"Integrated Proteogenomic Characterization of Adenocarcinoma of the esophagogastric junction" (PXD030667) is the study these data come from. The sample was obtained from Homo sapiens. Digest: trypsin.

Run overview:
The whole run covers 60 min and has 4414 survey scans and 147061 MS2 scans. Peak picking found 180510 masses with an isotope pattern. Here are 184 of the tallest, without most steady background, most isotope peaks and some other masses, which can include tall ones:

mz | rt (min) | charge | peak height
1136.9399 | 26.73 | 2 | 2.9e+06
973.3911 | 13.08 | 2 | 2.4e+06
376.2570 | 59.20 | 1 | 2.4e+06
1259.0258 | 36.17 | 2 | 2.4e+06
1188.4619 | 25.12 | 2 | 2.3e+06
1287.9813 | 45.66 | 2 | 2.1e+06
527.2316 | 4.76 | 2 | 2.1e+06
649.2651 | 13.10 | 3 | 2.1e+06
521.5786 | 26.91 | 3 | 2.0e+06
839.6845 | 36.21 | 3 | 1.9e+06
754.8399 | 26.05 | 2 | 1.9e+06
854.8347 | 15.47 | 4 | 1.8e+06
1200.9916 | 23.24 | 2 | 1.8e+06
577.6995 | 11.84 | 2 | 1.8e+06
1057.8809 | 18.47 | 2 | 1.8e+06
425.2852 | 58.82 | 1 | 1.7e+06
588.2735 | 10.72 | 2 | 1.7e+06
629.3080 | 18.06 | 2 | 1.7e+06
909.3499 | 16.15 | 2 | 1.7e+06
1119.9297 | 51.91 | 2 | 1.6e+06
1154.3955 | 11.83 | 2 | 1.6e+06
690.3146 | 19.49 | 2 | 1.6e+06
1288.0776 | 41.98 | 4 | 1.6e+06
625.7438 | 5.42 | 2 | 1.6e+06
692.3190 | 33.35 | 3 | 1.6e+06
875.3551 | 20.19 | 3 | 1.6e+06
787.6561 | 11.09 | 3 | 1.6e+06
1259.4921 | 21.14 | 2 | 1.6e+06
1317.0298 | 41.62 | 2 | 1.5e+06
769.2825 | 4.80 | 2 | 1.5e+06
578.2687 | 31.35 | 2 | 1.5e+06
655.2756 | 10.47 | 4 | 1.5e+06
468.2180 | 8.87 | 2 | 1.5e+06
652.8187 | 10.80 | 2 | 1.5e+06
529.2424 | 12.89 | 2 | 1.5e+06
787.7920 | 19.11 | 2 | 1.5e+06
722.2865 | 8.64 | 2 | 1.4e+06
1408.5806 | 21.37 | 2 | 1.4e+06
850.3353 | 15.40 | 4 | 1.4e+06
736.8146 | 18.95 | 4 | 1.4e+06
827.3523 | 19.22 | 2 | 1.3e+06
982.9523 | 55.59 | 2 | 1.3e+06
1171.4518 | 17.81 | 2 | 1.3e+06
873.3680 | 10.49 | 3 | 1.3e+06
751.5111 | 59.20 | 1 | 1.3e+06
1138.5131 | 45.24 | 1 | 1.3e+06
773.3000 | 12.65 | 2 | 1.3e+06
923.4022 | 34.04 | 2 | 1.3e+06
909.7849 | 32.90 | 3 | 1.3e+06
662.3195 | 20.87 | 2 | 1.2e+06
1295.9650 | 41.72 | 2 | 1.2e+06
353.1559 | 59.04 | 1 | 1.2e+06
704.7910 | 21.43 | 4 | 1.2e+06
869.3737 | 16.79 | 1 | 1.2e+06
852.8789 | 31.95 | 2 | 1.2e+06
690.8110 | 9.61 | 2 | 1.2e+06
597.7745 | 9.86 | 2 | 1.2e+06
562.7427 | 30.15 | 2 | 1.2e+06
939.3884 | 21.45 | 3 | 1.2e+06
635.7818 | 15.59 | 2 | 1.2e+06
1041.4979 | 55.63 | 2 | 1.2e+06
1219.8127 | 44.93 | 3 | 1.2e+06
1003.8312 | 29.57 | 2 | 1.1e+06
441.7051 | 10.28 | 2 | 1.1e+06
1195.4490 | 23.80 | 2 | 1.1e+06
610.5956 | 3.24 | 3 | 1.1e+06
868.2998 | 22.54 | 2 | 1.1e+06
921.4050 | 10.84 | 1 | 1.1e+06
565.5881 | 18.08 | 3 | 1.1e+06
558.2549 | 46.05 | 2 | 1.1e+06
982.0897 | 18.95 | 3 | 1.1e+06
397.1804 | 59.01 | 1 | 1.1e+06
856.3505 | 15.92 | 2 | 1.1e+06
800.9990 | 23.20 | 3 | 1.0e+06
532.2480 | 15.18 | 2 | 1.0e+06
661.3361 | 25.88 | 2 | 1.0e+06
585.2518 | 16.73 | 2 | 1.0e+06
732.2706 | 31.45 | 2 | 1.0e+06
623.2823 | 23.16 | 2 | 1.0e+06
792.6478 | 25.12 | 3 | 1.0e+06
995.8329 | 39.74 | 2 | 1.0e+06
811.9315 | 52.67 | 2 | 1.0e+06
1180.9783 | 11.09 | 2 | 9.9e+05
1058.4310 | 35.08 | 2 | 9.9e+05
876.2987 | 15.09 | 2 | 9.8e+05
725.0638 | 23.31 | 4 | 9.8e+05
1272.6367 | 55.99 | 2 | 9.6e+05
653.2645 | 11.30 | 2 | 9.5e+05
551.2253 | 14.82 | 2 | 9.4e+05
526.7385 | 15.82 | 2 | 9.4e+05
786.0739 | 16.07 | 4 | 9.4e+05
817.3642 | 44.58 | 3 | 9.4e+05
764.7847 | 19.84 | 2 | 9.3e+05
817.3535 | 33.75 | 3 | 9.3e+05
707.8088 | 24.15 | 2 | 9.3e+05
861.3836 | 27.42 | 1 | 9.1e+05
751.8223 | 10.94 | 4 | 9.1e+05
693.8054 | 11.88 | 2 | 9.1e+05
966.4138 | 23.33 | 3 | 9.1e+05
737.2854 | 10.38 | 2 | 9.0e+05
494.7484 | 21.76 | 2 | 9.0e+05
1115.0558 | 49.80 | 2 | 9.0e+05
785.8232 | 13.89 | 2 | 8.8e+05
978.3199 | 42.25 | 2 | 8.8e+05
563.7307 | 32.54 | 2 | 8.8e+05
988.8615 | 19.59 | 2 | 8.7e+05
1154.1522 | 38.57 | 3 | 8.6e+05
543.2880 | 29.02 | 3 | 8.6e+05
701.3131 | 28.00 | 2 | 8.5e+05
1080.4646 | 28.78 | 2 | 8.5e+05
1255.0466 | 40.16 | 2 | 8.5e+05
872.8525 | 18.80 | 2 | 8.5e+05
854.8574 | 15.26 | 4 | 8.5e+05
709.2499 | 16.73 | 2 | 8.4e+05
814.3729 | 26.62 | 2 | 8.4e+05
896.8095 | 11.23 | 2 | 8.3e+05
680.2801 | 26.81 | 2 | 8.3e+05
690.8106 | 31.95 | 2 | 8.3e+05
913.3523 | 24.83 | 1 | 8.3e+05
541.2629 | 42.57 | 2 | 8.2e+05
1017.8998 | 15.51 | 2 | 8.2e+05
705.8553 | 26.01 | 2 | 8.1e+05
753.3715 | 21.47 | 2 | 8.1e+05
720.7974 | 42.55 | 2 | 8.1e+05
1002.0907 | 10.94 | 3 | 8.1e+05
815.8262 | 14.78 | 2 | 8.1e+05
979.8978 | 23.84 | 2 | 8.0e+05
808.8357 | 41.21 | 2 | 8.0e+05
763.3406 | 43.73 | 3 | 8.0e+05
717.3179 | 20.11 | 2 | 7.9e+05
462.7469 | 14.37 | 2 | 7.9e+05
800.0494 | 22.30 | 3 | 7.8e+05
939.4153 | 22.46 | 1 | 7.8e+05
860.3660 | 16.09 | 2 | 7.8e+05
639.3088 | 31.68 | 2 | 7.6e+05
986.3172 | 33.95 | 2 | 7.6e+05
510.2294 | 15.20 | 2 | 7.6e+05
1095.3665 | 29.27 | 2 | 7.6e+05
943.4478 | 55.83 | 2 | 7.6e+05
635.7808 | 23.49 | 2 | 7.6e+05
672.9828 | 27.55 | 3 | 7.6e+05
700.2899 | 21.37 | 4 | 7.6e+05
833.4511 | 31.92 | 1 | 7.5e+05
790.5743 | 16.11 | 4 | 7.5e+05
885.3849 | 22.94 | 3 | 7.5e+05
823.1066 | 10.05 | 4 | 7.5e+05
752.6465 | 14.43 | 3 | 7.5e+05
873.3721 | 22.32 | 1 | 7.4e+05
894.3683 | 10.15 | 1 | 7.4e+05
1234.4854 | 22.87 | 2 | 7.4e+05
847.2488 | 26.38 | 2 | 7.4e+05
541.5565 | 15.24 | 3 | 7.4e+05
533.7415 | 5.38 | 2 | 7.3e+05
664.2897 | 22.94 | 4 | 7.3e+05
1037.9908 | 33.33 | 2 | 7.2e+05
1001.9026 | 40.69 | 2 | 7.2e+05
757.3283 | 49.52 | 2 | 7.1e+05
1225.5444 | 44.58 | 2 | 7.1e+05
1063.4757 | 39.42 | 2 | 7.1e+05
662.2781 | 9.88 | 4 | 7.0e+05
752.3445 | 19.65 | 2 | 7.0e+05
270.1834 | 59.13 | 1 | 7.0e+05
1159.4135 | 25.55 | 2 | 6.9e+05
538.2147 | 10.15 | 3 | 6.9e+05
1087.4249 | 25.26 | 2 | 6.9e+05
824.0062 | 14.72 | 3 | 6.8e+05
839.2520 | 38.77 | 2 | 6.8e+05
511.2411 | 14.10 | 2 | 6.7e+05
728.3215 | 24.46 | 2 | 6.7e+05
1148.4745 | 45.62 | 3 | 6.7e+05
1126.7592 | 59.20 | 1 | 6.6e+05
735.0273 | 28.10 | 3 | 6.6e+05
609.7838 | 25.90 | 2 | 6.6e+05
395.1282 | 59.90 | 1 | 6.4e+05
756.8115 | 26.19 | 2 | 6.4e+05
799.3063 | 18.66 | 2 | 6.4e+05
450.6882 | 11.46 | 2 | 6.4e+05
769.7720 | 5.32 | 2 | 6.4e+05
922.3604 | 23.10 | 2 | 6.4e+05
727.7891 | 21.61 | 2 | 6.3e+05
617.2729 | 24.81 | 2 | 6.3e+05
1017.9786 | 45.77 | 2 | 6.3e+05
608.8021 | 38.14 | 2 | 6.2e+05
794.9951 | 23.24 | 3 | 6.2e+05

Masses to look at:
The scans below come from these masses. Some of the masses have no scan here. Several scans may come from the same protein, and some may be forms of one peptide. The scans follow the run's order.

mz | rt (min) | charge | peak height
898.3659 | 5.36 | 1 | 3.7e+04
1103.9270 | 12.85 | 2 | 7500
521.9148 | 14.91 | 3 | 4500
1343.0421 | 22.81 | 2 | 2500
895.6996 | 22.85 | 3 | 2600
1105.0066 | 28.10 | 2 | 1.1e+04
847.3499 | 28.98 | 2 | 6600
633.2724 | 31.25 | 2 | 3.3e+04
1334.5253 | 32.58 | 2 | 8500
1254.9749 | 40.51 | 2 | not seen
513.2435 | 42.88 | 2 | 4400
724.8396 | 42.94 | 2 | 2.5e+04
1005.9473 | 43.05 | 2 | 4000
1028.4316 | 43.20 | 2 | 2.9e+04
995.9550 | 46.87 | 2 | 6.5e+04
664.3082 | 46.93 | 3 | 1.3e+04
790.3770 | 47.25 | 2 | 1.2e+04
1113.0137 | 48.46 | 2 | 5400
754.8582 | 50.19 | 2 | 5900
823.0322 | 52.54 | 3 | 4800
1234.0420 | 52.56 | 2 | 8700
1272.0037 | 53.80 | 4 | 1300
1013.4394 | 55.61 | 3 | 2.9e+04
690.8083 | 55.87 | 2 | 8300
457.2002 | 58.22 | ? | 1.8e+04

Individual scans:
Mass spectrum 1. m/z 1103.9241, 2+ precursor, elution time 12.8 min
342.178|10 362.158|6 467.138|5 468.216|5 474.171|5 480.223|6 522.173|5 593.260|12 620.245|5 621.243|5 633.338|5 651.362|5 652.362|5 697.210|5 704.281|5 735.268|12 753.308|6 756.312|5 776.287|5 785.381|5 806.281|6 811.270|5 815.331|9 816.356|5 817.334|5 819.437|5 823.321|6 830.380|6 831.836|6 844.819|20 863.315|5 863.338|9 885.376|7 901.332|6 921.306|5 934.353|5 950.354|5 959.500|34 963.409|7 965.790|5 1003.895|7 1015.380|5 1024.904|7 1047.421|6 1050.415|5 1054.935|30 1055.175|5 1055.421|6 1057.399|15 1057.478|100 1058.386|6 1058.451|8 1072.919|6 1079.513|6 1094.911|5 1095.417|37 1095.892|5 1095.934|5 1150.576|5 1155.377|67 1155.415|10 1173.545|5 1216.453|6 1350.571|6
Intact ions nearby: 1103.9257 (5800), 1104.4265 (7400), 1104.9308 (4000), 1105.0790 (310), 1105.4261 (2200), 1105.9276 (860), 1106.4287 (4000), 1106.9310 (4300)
Annotation:
- y3, 342.178
- b6, 620.245
- b7, 735.268
- y8, 815.331
- y15²⁺, 844.819
- b8, 863.338
- p-H3PO4²⁺, 1054.935
- p-H2O²⁺, 1094.911
- p-NH3²⁺, 1095.417
- y11, 1216.453
Match: NSSTETDQQPHS(ph)PDSSSSVH
Reliability: tentative, 50%
From: Protein Jade-3 (JADE3, Q92613), if the peptide is right

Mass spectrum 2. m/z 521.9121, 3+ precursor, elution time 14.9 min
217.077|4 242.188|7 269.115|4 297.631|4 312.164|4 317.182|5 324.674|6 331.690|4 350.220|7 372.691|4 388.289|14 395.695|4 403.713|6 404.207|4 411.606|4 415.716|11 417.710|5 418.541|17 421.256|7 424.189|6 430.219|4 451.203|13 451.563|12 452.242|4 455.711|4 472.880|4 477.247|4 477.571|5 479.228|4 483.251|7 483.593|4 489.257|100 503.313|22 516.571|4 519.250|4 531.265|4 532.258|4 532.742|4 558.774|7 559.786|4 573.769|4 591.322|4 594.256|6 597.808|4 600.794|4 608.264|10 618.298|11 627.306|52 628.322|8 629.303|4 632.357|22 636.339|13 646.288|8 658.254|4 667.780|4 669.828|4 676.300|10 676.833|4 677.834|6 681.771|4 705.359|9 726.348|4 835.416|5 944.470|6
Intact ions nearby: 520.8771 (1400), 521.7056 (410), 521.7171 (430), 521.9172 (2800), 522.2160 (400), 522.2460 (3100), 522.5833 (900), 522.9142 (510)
Annotation:
- b3, 350.220
- y6-NH3²⁺, 372.691
- y3, 388.289
- y7-H3PO4²⁺, 415.716
- b8-H3PO4²⁺, 417.710
- b4, 421.256
- HATN internal, 424.189
- p-H3PO4³⁺, 489.257
- y4, 503.313
- y10-H3PO4²⁺, 558.774
- y11-H3PO4²⁺, 627.306
- y5, 632.357
- b6, 636.339
- y11-NH3²⁺, 667.780
- y11²⁺, 676.300
- y12-H3PO4²⁺, 676.833
- b7-H3PO4, 705.359
- y8-H3PO4, 944.470
Match: LVHATNS(ph)EEDIKK
Reliability: confident, 98%
From: Zinc finger FYVE domain-containing protein 16 (ZFYVE16, Q7Z3T8)

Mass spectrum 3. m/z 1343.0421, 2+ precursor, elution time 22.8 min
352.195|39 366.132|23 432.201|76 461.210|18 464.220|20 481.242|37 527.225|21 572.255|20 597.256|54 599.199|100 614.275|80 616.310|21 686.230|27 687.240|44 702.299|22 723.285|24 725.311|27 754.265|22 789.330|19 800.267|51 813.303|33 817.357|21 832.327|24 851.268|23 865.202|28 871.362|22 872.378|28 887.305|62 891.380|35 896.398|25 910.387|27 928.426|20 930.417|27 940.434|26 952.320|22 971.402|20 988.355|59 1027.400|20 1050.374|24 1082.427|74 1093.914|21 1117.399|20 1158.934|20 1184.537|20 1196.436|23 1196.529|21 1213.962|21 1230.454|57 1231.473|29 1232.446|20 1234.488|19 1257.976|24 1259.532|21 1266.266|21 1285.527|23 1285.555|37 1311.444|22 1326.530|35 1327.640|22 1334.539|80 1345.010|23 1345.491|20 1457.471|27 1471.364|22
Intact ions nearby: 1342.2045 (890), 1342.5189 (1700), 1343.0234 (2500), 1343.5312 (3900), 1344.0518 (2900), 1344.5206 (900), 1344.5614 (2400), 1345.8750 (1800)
Annotation:
- b3-H2O, 352.195
- y3, 432.201
- b4-H2O, 481.242
- b5-NH3, 597.256
- y4, 599.199
- b5, 614.275
- y5, 686.230
- y6-H3PO4, 702.299
- b6-NH3, 725.311
- y7-H3PO4, 789.330
- y6, 800.267
- b7, 871.362
- y7, 887.305
- y8, 988.355
- y17-H2O²⁺, 1027.400
- b9-NH3, 1082.427
- y18²⁺, 1093.914
- y20-NH3²⁺, 1213.962
- y10, 1230.454
- p-NH3²⁺, 1334.539
- y11, 1345.491
Match: QLQEDQENNLQDNQTSNSS(ph)PC(cam)R
Reliability: fairly confident, 95%
From: PHD finger protein 3 (PHF3, Q92576)

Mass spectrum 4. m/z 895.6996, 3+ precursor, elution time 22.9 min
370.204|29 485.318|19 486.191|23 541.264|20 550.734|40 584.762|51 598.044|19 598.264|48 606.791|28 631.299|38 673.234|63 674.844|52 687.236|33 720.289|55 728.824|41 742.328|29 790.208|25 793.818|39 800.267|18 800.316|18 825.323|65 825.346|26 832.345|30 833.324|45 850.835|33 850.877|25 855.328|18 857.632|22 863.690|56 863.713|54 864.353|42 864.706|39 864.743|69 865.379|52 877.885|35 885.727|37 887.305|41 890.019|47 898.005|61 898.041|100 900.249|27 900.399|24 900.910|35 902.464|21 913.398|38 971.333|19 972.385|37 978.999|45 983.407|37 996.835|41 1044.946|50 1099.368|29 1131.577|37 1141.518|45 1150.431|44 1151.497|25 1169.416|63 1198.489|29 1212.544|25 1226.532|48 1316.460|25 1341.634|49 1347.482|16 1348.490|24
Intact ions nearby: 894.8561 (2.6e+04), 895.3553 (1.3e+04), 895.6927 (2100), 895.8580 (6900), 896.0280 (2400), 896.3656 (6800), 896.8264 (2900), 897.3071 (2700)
Annotation:
- b3, 370.204
- y11²⁺, 673.234
- b6, 742.328
- y13²⁺, 793.818
- y6, 800.267
- y14²⁺, 850.835
- y7, 887.305
- p-NH3³⁺, 890.019
- y8-NH3, 971.333
- y16²⁺, 972.385
- y18-H3PO4²⁺, 1044.946
- y9-NH3, 1099.368
- b10, 1212.544
Match: QLQEDQENNLQDNQTSNSS(ph)PC(cam)R
Reliability: leaning, 70%
Alternatives: QLQEDQENNLQDNQTSNS(ph)SPC(cam)R (doubtful, 15%)
Localization is not certain.
From: PHD finger protein 3 (PHF3, Q92576)

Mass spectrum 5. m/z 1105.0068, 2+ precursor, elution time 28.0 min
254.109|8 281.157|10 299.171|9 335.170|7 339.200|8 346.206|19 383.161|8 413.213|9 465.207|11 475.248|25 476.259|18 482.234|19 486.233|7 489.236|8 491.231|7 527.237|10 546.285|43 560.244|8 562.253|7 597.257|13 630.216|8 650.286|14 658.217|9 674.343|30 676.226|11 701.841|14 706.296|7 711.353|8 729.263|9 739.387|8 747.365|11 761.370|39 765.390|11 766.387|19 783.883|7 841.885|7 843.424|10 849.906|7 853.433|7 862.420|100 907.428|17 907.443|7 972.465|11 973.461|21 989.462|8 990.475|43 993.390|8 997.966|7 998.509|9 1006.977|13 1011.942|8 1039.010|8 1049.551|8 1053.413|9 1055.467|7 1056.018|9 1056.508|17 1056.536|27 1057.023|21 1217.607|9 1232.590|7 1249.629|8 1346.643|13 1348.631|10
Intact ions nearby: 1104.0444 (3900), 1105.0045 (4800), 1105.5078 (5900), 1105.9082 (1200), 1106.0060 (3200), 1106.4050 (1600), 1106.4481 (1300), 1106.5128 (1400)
Annotation:
- b3-H2O, 281.157
- b3, 299.171
- y3, 346.206
- b4, 413.213
- y4, 475.248
- b5-H3PO4, 482.234
- y5, 546.285
- y6, 674.343
- y7, 761.370
- b8-H3PO4, 765.390
- y16-H3PO4²⁺, 849.906
- y8, 862.420
- y9-H2O, 972.465
- y9-NH3, 973.461
- y9, 990.475
- y19²⁺, 1055.467
- p-H3PO4²⁺, 1056.018
- y11, 1217.607
- y12, 1346.643
Match: VAQNS(ph)PSVENIQTSQAEQAK
Reliability: fairly confident, 90%
Alternatives: VAQNSPS(ph)VENIQTSQAEQAK (doubtful, 5%)
Localization is not certain.
From: PHD finger protein 3 (PHF3, Q92576)

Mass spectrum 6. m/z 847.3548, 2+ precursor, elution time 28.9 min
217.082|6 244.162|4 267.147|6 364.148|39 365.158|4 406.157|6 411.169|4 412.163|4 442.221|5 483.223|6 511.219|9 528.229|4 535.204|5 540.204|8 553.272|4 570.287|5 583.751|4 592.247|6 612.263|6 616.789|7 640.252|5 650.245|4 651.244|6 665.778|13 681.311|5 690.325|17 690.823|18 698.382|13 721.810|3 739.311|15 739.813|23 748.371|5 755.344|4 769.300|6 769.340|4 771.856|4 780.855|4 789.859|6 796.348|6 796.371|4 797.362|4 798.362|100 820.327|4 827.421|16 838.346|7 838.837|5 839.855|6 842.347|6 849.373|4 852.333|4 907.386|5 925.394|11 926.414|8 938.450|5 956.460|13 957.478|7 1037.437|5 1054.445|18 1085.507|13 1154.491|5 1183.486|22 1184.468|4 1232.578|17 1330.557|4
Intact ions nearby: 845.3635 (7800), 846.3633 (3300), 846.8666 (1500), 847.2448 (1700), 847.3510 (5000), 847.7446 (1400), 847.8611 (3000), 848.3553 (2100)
Annotation:
- b2, 217.082
- y2, 244.162
- b3, 364.148
- FEE internal, 406.157
- y3, 411.169
- y4-H3PO4, 442.221
- a4, 483.223
- b4, 511.219
- FEEE internal, 535.204
- y4, 540.204
- y5-H3PO4, 570.287
- y9²⁺, 592.247
- a5, 612.263
- y10-H3PO4²⁺, 616.789
- b5, 640.252
- y5-H2O, 650.245
- y5-NH3, 651.244
- y10²⁺, 665.778
- y11-H3PO4²⁺, 690.325
- y11-H3PO4²⁺ 13C, 690.823
- y6-H3PO4, 698.382
- y11²⁺, 739.311
- y11²⁺ 13C, 739.813
- b6, 769.300
- y6, 796.371
- p-H3PO4²⁺, 798.362
- y7-H3PO4, 827.421
- p-H2O²⁺, 838.346
- p-NH3²⁺, 838.837
- y7-H2O, 907.386
- y7, 925.394
- y8-H3PO4, 956.460
- y8-NH3, 1037.437
- y8, 1054.445
- y9-H3PO4, 1085.507
- b9, 1154.491
- y9, 1183.486
- y10-H3PO4, 1232.578
- y10, 1330.557
Match: SEFFEEEKQES(ph)PK
Reliability: confident, 99%
From: PHD finger protein 3 (PHF3, Q92576)

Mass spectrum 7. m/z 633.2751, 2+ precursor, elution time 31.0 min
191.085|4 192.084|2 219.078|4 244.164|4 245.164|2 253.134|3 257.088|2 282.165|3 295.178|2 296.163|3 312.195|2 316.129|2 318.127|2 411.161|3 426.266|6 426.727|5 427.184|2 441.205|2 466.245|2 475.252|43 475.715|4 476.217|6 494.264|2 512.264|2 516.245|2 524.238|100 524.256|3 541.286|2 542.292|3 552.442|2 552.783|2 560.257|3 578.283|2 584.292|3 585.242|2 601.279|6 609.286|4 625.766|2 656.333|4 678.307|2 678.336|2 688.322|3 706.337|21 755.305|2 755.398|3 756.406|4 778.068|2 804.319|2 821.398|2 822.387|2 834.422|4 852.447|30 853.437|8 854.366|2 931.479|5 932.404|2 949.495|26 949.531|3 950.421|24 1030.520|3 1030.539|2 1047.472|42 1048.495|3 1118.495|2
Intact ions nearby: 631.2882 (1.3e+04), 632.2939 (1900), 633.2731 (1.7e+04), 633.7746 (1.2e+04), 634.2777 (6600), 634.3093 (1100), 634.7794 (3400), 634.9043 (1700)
Annotation:
- a2, 191.085
- b2, 219.078
- y2, 244.164
- b3, 316.129
- y3, 411.161
- y4-H3PO4, 426.266
- y8-H3PO4²⁺, 426.727
- y7²⁺, 427.184
- y9-H3PO4²⁺, 475.252
- y8²⁺, 475.715
- y9²⁺, 524.238
- y4, 524.256
- y5-H3PO4, 541.286
- p-H3PO4²⁺, 584.292
- p-CH4SO²⁺, 601.279
- y6-H3PO4, 656.333
- b7-CH4SO, 678.307
- y7-H3PO4, 755.398
- y8-H3PO4, 852.447
- y8-H2O, 932.404
- y9-H3PO4, 949.495
- y8, 950.421
- y9, 1047.472
- y10, 1118.495
Match: M(ox)APPVDDLS(ph)PK
Reliability: confident, 99%
From: PHD finger protein 3 (PHF3, Q92576)

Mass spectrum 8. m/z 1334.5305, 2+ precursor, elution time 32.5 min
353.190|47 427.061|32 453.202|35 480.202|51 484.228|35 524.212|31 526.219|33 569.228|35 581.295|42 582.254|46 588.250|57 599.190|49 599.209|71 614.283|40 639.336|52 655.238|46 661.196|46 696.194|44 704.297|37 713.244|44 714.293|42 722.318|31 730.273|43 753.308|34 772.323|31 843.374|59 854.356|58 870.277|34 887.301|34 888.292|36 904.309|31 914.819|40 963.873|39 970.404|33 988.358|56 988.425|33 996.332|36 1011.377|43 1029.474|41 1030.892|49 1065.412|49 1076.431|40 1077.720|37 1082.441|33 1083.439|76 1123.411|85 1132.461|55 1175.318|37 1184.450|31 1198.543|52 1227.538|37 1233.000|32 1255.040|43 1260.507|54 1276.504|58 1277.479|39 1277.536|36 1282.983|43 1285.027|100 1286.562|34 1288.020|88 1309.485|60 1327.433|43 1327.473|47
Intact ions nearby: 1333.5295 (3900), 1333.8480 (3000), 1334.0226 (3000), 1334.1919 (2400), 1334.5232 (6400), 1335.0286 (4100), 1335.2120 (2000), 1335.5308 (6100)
Annotation:
- b7, 854.356
- y7-NH3, 870.277
- y16-NH3²⁺, 963.873
- y8, 988.358
- b9-NH3, 1065.412
- b9, 1082.441
- y11-H2O, 1327.473
Match: (pyro)-QLQEDQENNLQDNQTSNSS(ph)PC(cam)R
Reliability: leaning, 75%
Alternatives: (pyro)-QLQEDQENNLQDNQTSNS(ph)SPC(cam)R (doubtful, 10%)
Localization is not certain.
From: PHD finger protein 3 (PHF3, Q92576)

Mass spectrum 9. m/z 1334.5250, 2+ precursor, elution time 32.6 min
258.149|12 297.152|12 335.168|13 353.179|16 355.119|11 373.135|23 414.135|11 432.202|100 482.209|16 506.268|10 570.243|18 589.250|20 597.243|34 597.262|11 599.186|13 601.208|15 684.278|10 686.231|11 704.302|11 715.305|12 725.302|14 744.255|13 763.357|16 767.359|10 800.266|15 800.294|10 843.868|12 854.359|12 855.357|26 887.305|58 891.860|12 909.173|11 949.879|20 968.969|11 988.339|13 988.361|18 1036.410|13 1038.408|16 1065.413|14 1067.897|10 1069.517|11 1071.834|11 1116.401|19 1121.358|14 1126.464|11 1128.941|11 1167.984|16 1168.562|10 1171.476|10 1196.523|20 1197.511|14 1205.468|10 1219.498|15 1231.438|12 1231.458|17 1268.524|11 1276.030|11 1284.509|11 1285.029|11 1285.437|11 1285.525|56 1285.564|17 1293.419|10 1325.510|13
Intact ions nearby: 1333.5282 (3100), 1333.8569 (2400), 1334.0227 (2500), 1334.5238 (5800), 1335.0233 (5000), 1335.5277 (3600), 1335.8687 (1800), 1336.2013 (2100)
Against scan 3, this peptide measures about 17.03 Da lighter. Recurring here: that scan's y3, y5, y6, y7 and y8. Moved by the same mass: that scan's b5 to 597.243.
Annotation:
- b3-H2O, 335.168
- b3, 353.179
- QED internal, 373.135
- y3, 432.202
- b5, 597.243
- y5, 686.231
- b6, 725.302
- y6, 800.266
- b7, 854.359
- y7, 887.305
- y8, 988.361
- y17²⁺, 1036.410
- b9-NH3, 1065.413
- y9, 1116.401
- p-H3PO4²⁺, 1285.525
- p-H2O²⁺, 1325.510
Match: (pyro)-QLQEDQENNLQDNQTSNSS(ph)PC(cam)R
Reliability: leaning, 80%
Alternatives: (pyro)-QLQEDQENNLQDNQTSNS(ph)SPC(cam)R (doubtful, 5%)
Localization is not certain.
From: PHD finger protein 3 (PHF3, Q92576)

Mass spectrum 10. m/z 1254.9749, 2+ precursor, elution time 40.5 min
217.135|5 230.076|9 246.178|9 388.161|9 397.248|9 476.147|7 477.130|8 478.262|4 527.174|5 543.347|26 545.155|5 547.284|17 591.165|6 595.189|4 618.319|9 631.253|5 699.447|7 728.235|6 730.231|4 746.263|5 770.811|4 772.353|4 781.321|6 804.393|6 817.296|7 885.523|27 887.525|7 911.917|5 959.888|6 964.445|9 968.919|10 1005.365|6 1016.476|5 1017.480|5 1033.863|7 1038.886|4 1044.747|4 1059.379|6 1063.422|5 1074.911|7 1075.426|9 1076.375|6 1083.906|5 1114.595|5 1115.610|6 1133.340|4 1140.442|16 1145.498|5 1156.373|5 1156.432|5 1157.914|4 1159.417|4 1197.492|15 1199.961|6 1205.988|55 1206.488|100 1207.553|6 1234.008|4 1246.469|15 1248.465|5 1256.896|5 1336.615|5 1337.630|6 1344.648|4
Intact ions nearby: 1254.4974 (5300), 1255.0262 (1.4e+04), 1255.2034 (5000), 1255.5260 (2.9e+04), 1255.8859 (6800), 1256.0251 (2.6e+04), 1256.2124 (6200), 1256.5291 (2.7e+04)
Annotation: none
Match: none found

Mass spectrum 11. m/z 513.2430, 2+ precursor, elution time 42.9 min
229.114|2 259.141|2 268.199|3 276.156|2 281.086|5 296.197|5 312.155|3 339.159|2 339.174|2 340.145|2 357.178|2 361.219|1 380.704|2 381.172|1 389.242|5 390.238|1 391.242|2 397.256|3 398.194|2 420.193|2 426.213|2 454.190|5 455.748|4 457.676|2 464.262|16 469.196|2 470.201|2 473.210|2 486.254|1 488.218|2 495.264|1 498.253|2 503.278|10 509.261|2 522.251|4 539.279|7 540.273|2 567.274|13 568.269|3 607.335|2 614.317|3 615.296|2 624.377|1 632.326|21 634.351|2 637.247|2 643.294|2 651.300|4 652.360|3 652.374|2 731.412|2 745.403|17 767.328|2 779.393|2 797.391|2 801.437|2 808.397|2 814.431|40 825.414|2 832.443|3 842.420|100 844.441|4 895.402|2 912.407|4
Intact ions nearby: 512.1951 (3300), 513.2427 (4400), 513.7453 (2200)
Annotation:
- y2, 276.156
- b2, 281.086
- b3-H3PO4, 296.197
- LEN internal, 357.178
- y3, 389.242
- p-H3PO4²⁺, 464.262
- y4-NH3, 486.254
- y4, 503.278
- b5-H3PO4, 539.279
- y5-H2O, 614.317
- y5-NH3, 615.296
- y5, 632.326
- b5, 637.247
- b6-H3PO4, 652.360
- y6, 745.403
- y7-H3PO4, 814.431
- y7, 912.407
Match: LS(ph)LENLEK
Reliability: confident, 99%
From: Phosphatidylinositide phosphatase SAC2 (INPP5F, Q9Y2H2)

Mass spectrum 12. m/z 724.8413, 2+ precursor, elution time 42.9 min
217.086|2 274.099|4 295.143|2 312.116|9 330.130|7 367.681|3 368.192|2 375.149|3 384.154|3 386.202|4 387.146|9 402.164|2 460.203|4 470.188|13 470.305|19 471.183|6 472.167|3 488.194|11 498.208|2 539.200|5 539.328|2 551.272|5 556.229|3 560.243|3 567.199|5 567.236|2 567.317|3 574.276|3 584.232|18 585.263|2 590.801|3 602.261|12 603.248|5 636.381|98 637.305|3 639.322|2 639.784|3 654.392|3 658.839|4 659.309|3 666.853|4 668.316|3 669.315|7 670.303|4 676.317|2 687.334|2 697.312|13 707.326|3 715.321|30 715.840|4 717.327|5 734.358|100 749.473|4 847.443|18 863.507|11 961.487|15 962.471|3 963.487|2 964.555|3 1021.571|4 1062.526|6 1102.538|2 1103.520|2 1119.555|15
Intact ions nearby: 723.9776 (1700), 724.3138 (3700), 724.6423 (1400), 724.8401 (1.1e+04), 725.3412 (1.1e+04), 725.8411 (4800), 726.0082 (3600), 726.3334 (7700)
Annotation:
- b3-H2O, 312.116
- b3, 330.130
- y6²⁺, 367.681
- SEGT internal, 375.149
- GTNI internal, 386.202
- b4, 387.146
- a5, 460.203
- b5-H2O, 470.188
- y4, 470.305
- b5, 488.194
- y5-H3PO4, 539.328
- y10-H2O²⁺, 551.272
- PS(ph)PVV internal, 560.243
- b6-H2O, 584.232
- y6-H3PO4, 636.381
- y5, 637.305
- y12-H2O²⁺, 659.309
- y12²⁺, 668.316
- b7-H2O, 697.312
- b7, 715.321
- p-H2O²⁺, 715.840
- y6-NH3, 717.327
- y6, 734.358
- y7-H3PO4, 749.473
- y7, 847.443
- y8-H3PO4, 863.507
- y8, 961.487
- y9-H3PO4, 964.555
- y10-H3PO4, 1021.571
- y9, 1062.526
- y10-NH3, 1102.538
- y10, 1119.555
Match: (ac)-ASEGTNIPS(ph)PVVR
Reliability: confident, 99%
From: Tripartite motif-containing protein 2 (TRIM2, Q9C040)

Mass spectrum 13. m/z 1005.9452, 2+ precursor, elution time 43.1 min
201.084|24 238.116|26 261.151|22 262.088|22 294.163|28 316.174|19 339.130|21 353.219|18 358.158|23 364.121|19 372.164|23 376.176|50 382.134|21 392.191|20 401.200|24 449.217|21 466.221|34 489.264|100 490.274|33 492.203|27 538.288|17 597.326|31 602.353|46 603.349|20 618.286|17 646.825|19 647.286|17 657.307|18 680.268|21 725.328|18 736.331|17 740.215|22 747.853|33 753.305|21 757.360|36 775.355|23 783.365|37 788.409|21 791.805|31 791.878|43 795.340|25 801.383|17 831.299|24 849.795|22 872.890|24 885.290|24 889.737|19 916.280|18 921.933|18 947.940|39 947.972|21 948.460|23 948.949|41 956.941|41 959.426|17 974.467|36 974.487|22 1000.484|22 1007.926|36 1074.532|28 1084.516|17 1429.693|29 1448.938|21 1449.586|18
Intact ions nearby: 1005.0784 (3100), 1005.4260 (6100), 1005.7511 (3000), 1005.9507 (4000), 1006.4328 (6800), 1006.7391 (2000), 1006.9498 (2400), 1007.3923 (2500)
Annotation:
- b2, 201.084
- y2, 261.151
- LST(ph)-H2O internal, 364.121
- y3, 376.176
- LST(ph) internal, 382.134
- b4, 401.200
- y4, 489.264
- y5, 602.353
- y7, 788.409
- p-H3PO4²⁺, 956.941
- y9, 974.487
- y14, 1429.693
Match: AELST(ph)PDGSVADGEILDNK
Reliability: fairly confident, 90%
Alternatives: AELS(ph)TPDGSVADGEILDNK (doubtful, 5%)
Localization is not certain.
From: Tripartite motif-containing protein 2 (TRIM2, Q9C040)

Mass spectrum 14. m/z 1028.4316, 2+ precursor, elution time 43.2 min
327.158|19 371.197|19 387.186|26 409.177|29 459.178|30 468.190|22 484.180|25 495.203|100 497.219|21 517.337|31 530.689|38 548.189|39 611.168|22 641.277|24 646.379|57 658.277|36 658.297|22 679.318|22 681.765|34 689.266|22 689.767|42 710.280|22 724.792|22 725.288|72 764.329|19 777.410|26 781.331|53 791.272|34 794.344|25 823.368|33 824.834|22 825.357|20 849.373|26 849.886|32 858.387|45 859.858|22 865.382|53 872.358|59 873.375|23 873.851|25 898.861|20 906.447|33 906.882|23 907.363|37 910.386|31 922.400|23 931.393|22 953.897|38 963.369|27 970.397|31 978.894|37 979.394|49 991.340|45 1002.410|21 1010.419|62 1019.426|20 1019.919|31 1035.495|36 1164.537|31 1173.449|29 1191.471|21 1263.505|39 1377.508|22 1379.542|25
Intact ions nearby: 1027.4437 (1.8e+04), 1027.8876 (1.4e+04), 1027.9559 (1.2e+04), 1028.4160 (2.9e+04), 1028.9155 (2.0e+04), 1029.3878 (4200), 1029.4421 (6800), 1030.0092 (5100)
Annotation:
- SIAD internal, 387.186
- y5, 495.203
- b9-H2O²⁺, 530.689
- b4, 548.189
- y7, 679.318
- b12²⁺, 689.266
- b13²⁺, 724.792
- b7-H3PO4, 764.329
- b14²⁺, 781.331
- b6, 791.272
- y8, 794.344
- b15²⁺, 824.834
- b16-NH3²⁺, 859.858
- y9, 865.382
- b17-NH3²⁺, 910.386
- b18-NH3²⁺, 953.897
- b8, 991.340
- p-H2O²⁺, 1019.426
- p-NH3²⁺, 1019.919
- b11-H3PO4, 1164.537
- b10-H2O, 1173.449
- b10, 1191.471
- b12, 1377.508
Match: KHS(ph)DNEAESIADALSSTSN
Reliability: confident, 98%
From: PHD finger protein 3 (PHF3, Q92576)

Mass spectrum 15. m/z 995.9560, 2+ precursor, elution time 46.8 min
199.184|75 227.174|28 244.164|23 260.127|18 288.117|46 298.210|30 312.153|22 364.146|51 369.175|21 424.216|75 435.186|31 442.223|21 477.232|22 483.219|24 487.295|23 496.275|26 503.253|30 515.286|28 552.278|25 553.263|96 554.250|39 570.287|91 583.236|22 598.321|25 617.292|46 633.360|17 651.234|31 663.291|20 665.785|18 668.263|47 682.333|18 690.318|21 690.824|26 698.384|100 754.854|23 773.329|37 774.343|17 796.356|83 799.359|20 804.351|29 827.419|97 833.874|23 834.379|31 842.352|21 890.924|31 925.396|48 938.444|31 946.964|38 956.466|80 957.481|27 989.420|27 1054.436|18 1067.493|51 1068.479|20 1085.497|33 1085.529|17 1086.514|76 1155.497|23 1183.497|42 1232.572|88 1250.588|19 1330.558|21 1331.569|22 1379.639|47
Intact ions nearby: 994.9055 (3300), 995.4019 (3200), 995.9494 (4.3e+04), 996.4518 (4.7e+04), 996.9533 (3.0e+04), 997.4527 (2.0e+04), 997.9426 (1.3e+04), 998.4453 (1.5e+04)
Against scan 6, the neutral mass is about 297.20 Da heavier. Recurring here: scan 6's y2, y6, y7, y8, y9, y10 and y10²⁺.
Annotation:
- b2, 227.174
- y2, 244.164
- ASE internal, 288.117
- b3, 298.210
- SEF internal, 364.146
- ASEF internal, 435.186
- y4-H3PO4, 442.223
- b5-H2O, 496.275
- y5-H3PO4, 570.287
- y9-H2O²⁺, 583.236
- y5-NH3, 651.234
- y10²⁺, 665.785
- y5, 668.263
- y11-H3PO4²⁺, 690.318
- y11-H3PO4²⁺ 13C, 690.824
- y6-H3PO4, 698.384
- y12-H3PO4²⁺, 754.854
- y6, 796.356
- y7-H3PO4, 827.419
- y14-H3PO4²⁺, 833.874
- y14-H3PO4²⁺ 13C, 834.379
- y7, 925.396
- p-H3PO4²⁺, 946.964
- y8-H3PO4, 956.466
- y8, 1054.436
- y9-H3PO4, 1085.497
- y9, 1183.497
- y10-H3PO4, 1232.572
- y10, 1330.558
- y10 13C, 1331.569
- y11-H3PO4, 1379.639
Match: ILASEFFEEEKQES(ph)PK
Reliability: confident, 99%
From: PHD finger protein 3 (PHF3, Q92576)

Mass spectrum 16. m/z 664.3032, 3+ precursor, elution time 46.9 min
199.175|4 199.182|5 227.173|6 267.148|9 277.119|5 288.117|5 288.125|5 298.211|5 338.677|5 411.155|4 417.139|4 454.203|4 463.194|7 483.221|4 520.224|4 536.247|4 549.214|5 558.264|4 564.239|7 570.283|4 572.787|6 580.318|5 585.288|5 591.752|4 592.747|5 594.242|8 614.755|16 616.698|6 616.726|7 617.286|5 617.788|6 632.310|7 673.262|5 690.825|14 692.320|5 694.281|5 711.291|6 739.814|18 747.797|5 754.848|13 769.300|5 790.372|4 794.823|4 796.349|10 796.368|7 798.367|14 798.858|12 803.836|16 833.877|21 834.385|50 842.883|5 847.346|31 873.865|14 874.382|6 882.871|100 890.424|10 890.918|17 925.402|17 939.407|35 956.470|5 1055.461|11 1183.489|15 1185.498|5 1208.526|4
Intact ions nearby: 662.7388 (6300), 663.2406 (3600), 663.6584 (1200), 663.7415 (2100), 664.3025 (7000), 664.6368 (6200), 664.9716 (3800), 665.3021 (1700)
The same neutral mass as scan 15, in a different charge state and at about the same time. The peaks in common include that scan's b2, b3, y6, y7 and y9.
Annotation:
- a2, 199.182
- b2, 227.173
- EF internal, 277.119
- ASE internal, 288.117
- b3, 298.211
- y7-H2O²⁺, 454.203
- y5-H3PO4, 570.283
- y12-H3PO4²⁺, 754.848
- y12-H2O²⁺, 794.823
- y6, 796.368
- y13-H3PO4²⁺, 798.367
- y12²⁺, 803.836
- y14-H3PO4²⁺, 833.877
- y13²⁺, 847.346
- y14-H2O²⁺, 873.865
- b14²⁺, 874.382
- y14²⁺, 882.871
- y15-H3PO4²⁺, 890.424
- y15-H3PO4²⁺ 13C, 890.918
- y7, 925.402
- y15²⁺, 939.407
- y8-H3PO4, 956.470
- y9, 1183.489
Match: ILASEFFEEEKQES(ph)PK
Reliability: confident, 99%
From: PHD finger protein 3 (PHF3, Q92576)

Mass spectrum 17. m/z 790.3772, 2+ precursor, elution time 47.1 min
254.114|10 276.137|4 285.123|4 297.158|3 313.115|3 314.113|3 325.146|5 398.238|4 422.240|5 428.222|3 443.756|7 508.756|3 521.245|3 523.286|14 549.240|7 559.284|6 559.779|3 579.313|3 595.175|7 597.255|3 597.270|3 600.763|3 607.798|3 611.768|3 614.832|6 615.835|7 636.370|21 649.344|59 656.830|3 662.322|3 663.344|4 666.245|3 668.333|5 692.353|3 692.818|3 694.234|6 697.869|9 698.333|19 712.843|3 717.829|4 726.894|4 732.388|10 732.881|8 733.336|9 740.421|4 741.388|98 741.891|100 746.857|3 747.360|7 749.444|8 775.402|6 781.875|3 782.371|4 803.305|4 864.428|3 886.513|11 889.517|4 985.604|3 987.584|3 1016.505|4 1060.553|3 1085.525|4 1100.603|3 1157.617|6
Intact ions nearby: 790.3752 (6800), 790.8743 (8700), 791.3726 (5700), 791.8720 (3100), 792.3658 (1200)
Annotation:
- b3-H3PO4, 254.114
- b4-H3PO4, 325.146
- y4, 422.240
- y8²⁺, 443.756
- y5, 523.286
- b12-H3PO4²⁺, 559.284
- y11²⁺, 579.313
- b6, 595.175
- y12²⁺, 614.832
- y6, 636.370
- y13-H3PO4²⁺, 649.344
- a7, 666.245
- b14-H3PO4²⁺, 668.333
- b7, 694.234
- y14-H3PO4²⁺, 697.869
- y13²⁺, 698.333
- b8-H3PO4, 733.336
- p-H3PO4²⁺, 741.388
- p-H3PO4²⁺ 13C, 741.891
- y14²⁺, 746.857
- y7, 749.444
- p-NH3²⁺, 781.875
- p-NH3²⁺ 13C, 782.371
- y8, 886.513
- b11-H3PO4, 1060.553
- y10, 1100.603
- y11, 1157.617
Match: SPS(ph)AGDVHILTGFAK
Reliability: confident, 99%
From: Phosphatidylinositide phosphatase SAC2 (INPP5F, Q9Y2H2)

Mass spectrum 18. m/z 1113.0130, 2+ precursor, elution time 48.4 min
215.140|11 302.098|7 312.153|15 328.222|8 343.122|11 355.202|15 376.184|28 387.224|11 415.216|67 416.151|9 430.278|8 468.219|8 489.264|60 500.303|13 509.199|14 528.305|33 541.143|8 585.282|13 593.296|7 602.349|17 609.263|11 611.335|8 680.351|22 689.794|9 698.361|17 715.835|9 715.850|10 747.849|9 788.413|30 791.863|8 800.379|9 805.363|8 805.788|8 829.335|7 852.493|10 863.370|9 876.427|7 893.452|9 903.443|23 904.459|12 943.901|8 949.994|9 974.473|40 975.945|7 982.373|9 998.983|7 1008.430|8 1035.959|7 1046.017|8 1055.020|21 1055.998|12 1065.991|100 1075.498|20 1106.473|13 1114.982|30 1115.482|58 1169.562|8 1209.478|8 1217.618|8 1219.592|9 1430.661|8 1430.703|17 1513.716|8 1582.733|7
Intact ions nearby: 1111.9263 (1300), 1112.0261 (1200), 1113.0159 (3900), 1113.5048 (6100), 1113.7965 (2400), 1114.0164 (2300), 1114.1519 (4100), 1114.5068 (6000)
Compared with scan 13, this peptide measures about 214.14 Da heavier. Recurring here: scan 13's y3, y4, y5, y7 and y9. Shifted by that mass: that scan's b2 to 415.216 (b4 here).
Annotation:
- b2, 215.140
- DGE internal, 302.098
- y3, 376.184
- a4, 387.224
- b4, 415.216
- y4, 489.264
- b5, 528.305
- y5, 602.349
- b7-H3PO4, 698.361
- y7, 788.413
- y16-H3PO4²⁺, 800.379
- y8, 903.443
- y9, 974.473
- b9, 1008.430
- y12, 1217.618
Match: LTAELST(ph)PDGSVADGEILDNK
Reliability: leaning, 75%
Alternatives: LTAELS(ph)TPDGSVADGEILDNK (doubtful, 25%)
Localization is not certain.
From: Tripartite motif-containing protein 2 (TRIM2, Q9C040)

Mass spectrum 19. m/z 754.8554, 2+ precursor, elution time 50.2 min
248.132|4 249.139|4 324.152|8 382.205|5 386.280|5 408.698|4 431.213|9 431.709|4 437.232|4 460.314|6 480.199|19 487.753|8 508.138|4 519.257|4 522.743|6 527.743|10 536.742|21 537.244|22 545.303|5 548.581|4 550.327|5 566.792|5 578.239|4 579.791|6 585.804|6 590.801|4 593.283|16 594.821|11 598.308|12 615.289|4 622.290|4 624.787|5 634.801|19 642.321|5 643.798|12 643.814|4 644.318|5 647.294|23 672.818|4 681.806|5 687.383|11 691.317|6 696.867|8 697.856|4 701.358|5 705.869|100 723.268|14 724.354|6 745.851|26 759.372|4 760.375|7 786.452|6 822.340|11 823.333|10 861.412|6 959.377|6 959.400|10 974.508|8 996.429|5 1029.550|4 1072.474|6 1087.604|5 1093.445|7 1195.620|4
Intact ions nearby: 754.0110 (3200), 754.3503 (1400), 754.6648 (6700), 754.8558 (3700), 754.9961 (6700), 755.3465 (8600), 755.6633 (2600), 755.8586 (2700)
Annotation:
- y3, 324.152
- b4-H3PO4, 382.205
- b9-H3PO4²⁺, 431.213
- y4, 437.232
- b9²⁺, 480.199
- b10-H3PO4²⁺, 487.753
- PS(ph)AGD internal, 508.138
- b10-H2O²⁺, 527.743
- b10²⁺, 536.742
- b10²⁺ 13C, 537.244
- y5, 550.327
- b11²⁺, 593.283
- b12-H3PO4²⁺, 594.821
- y12-H3PO4²⁺, 598.308
- b12-H2O²⁺, 634.801
- b12²⁺, 643.814
- b12²⁺ 13C, 644.318
- y12²⁺, 647.294
- y13-H2O²⁺, 681.806
- y6, 687.383
- p-H3PO4²⁺, 705.869
- b7, 723.268
- b8-H3PO4, 724.354
- p-H2O²⁺, 745.851
- y7, 786.452
- b8, 822.340
- b9-H3PO4, 861.412
- b9, 959.400
- b10-H3PO4, 974.508
- y10, 1029.550
- b10, 1072.474
- b11-H3PO4, 1087.604
- y12-H3PO4, 1195.620
Match: KSPS(ph)AGDVHILTGF
Reliability: confident, 98%
From: Phosphatidylinositide phosphatase SAC2 (INPP5F, Q9Y2H2)

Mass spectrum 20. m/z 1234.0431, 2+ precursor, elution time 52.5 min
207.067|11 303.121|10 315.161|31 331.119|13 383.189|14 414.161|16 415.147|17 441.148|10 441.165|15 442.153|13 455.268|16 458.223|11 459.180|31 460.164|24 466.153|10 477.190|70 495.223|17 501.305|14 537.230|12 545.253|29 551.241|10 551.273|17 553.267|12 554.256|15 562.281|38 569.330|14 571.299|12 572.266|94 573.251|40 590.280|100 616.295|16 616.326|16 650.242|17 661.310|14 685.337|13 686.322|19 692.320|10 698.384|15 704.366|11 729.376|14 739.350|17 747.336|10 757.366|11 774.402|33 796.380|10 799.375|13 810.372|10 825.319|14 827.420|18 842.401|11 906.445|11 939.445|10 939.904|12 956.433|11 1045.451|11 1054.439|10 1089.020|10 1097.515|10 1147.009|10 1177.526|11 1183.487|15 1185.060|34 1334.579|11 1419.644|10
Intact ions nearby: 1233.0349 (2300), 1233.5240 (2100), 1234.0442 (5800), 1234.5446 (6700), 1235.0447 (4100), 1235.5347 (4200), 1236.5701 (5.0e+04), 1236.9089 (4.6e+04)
Against scan 15, this peptide measures about 476.17 Da heavier. Recurring here: that scan's y8 and y9. Shifted by that mass: that scan's b3 to 774.402 (b8 here).
Annotation:
- b5-H2O, 459.180
- b5-NH3, 460.164
- b5, 477.190
- a6, 562.281
- b6-H2O, 572.266
- b6-NH3, 573.251
- b6, 590.280
- y5-H2O, 650.242
- b7-NH3, 686.322
- y6-H3PO4, 698.384
- b8-NH3, 757.366
- b8, 774.402
- y7-H3PO4, 827.420
- y8, 1054.439
- y19²⁺, 1147.009
- y9, 1183.487
- p-H3PO4²⁺, 1185.060
Match: SSTSNILASEFFEEEKQES(ph)PK
Reliability: fairly confident, 90%
From: PHD finger protein 3 (PHF3, Q92576)

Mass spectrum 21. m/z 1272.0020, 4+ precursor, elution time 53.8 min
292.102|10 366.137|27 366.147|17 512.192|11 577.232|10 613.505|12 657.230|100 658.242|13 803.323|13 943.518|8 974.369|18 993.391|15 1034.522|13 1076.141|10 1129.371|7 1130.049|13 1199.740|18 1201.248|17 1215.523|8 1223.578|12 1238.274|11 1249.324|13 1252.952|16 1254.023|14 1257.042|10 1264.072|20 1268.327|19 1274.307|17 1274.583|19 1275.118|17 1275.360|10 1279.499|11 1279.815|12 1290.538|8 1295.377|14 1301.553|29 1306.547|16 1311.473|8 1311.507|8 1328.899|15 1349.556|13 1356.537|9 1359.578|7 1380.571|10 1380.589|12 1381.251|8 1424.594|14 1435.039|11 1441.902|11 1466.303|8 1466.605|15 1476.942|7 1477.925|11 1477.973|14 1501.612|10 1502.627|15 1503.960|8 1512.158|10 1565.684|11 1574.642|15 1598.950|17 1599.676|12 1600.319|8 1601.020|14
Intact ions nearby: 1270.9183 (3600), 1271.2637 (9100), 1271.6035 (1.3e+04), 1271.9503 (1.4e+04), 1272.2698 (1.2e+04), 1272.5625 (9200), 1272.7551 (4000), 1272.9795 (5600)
Annotation: none
Match: unknown

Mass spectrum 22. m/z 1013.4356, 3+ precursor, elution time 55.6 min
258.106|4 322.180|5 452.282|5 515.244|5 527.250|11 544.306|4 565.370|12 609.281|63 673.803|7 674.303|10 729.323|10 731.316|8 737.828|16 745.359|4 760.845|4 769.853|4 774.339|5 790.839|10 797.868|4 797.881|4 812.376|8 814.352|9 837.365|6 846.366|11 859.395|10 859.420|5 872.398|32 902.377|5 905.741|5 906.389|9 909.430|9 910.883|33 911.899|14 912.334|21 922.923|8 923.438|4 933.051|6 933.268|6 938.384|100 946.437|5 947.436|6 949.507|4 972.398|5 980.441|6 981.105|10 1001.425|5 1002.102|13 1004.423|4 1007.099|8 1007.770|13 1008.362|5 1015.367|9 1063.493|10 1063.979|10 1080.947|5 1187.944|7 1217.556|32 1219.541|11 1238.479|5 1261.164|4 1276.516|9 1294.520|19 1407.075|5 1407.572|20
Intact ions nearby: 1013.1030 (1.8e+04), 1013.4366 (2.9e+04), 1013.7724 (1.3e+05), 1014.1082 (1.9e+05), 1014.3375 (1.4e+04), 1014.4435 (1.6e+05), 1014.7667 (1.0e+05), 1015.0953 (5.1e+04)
Annotation:
- b6, 515.244
- y11²⁺, 609.281
- y12²⁺, 673.803
- y12²⁺ 13C, 674.303
- y13-NH3²⁺, 729.323
- b8, 731.316
- y13²⁺, 737.828
- y5, 745.359
- b9-H3PO4, 814.352
- y16²⁺, 872.398
- b9, 912.334
- y17²⁺, 922.923
- y8, 946.437
- y8 13C, 947.436
- p-H3PO4³⁺, 980.441
- p-H2O³⁺, 1007.099
- y20²⁺, 1063.493
- y11, 1217.556
- b13-H2O, 1276.516
- b13, 1294.520
Match: AIGSGESET(ph)PPSTPTAQEPSSSGGFEFFR selected as M+1
Reliability: leaning, 80%
Alternatives: AIGSGES(ph)ETPPSTPTAQEPSSSGGFEFFR selected as M+1 (doubtful, 5%)
Localization is not certain.
From: Guanine nucleotide exchange factor subunit RIC1 (RIC1, Q4ADV7)

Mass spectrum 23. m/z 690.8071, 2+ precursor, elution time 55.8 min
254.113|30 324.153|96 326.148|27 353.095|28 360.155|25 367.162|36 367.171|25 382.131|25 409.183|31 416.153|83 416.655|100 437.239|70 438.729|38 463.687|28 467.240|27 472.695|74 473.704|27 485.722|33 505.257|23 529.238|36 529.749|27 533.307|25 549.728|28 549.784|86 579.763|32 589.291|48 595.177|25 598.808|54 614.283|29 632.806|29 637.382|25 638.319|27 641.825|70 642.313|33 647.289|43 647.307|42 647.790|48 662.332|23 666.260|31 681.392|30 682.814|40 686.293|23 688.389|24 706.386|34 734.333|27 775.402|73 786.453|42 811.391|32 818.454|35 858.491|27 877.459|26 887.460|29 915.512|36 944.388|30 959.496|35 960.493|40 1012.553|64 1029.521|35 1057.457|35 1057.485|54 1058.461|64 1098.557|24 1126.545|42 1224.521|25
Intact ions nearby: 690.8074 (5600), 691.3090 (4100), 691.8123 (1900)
Against scan 19, this peptide measures about 128.10 Da lighter. The peaks in common include that scan's y3, y4, y7 and y12²⁺. Shifted by that mass, divided by the ion's charge: scan 19's b7 to 595.177 (b6 here), b9²⁺ to 416.153 (b8²⁺ here), b10 to 944.388 (b9 here), b10²⁺ to 472.695 (b9²⁺ here), b11²⁺ to 529.238 (b10²⁺ here).
Annotation:
- b3-H3PO4, 254.113
- y3, 324.153
- b8-H3PO4²⁺, 367.171
- GDVH internal, 409.183
- b8²⁺, 416.153
- y4, 437.239
- b9-H2O²⁺, 463.687
- b9²⁺, 472.695
- b10²⁺, 529.238
- y11-H3PO4²⁺, 549.784
- b11²⁺, 579.763
- b6, 595.177
- p-H3PO4²⁺, 641.825
- y12²⁺, 647.289
- y12²⁺ 13C, 647.790
- y7, 786.453
- b9, 944.388
- b10-H3PO4, 959.496
- b10-H3PO4 13C, 960.493
- y10, 1029.521
- b10, 1057.485
- y11-H3PO4, 1098.557
Match: SPS(ph)AGDVHILTGF
Reliability: fairly confident, 85%
Alternatives: S(ph)PSAGDVHILTGF (doubtful, 15%)
Localization is not certain.
From: Phosphatidylinositide phosphatase SAC2 (INPP5F, Q9Y2H2)

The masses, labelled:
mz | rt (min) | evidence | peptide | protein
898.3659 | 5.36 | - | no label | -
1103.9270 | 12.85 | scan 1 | NSSTETDQQPHS(ph)PDSSSSVH (uncertain) | JADE3, if the peptide is right
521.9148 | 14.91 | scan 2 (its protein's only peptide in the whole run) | LVHATNS(ph)EEDIKK | ZFYVE16 (rests on one peptide)
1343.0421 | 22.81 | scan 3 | QLQEDQENNLQDNQTSNSS(ph)PC(cam)R | PHF3
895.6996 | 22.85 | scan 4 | QLQEDQENNLQDNQTSNSS(ph)PC(cam)R (site uncertain) | PHF3
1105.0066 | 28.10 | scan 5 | VAQNS(ph)PSVENIQTSQAEQAK (site uncertain) | PHF3
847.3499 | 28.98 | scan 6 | SEFFEEEKQES(ph)PK | PHF3
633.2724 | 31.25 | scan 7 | M(ox)APPVDDLS(ph)PK | PHF3
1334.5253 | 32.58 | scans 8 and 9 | (pyro)-QLQEDQENNLQDNQTSNSS(ph)PC(cam)R (site uncertain) | PHF3
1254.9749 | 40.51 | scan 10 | no label | -
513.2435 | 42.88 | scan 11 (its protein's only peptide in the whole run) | LS(ph)LENLEK | INPP5F (rests on one peptide)
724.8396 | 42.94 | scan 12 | (ac)-ASEGTNIPS(ph)PVVR | TRIM2
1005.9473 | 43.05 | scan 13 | AELST(ph)PDGSVADGEILDNK (site uncertain) | TRIM2
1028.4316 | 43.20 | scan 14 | KHS(ph)DNEAESIADALSSTSN | PHF3
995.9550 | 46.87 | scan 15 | ILASEFFEEEKQES(ph)PK | PHF3
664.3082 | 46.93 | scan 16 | ILASEFFEEEKQES(ph)PK | PHF3
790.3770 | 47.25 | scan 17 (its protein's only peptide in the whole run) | SPS(ph)AGDVHILTGFAK | INPP5F (rests on one peptide)
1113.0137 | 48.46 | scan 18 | LTAELST(ph)PDGSVADGEILDNK (site uncertain) | TRIM2
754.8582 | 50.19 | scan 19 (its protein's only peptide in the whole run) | KSPS(ph)AGDVHILTGF | INPP5F (rests on one peptide)
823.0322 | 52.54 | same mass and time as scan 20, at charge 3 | SSTSNILASEFFEEEKQES(ph)PK | PHF3
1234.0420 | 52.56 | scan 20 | SSTSNILASEFFEEEKQES(ph)PK | PHF3
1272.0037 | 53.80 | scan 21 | no label | -
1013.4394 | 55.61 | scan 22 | AIGSGESET(ph)PPSTPTAQEPSSSGGFEFFR selected as M+1 (site uncertain) | RIC1
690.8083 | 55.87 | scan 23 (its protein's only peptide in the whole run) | SPS(ph)AGDVHILTGF (site uncertain) | INPP5F (rests on one peptide)
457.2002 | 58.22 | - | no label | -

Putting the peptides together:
- Scans 3, 4, 5, 6, 7, 8, 9, 14, 15, 16 and 20: 7 peptides of PHD finger protein 3 (PHF3, Q92576). These scans cover residues 1125-1135, 1146-1180, 1596-1617 and 1718-1737 of its 2039 residues.
- Scans 11, 17, 19 and 23: 4 peptides of Phosphatidylinositide phosphatase SAC2 (INPP5F, Q9Y2H2). These scans cover residues 667-674 and 939-954 of its 1132 residues.
- Scans 12, 13 and 18: 3 peptides of Tripartite motif-containing protein 2 (TRIM2, Q9C040). These scans cover residues 2-14 and 365-385 of its 744 residues.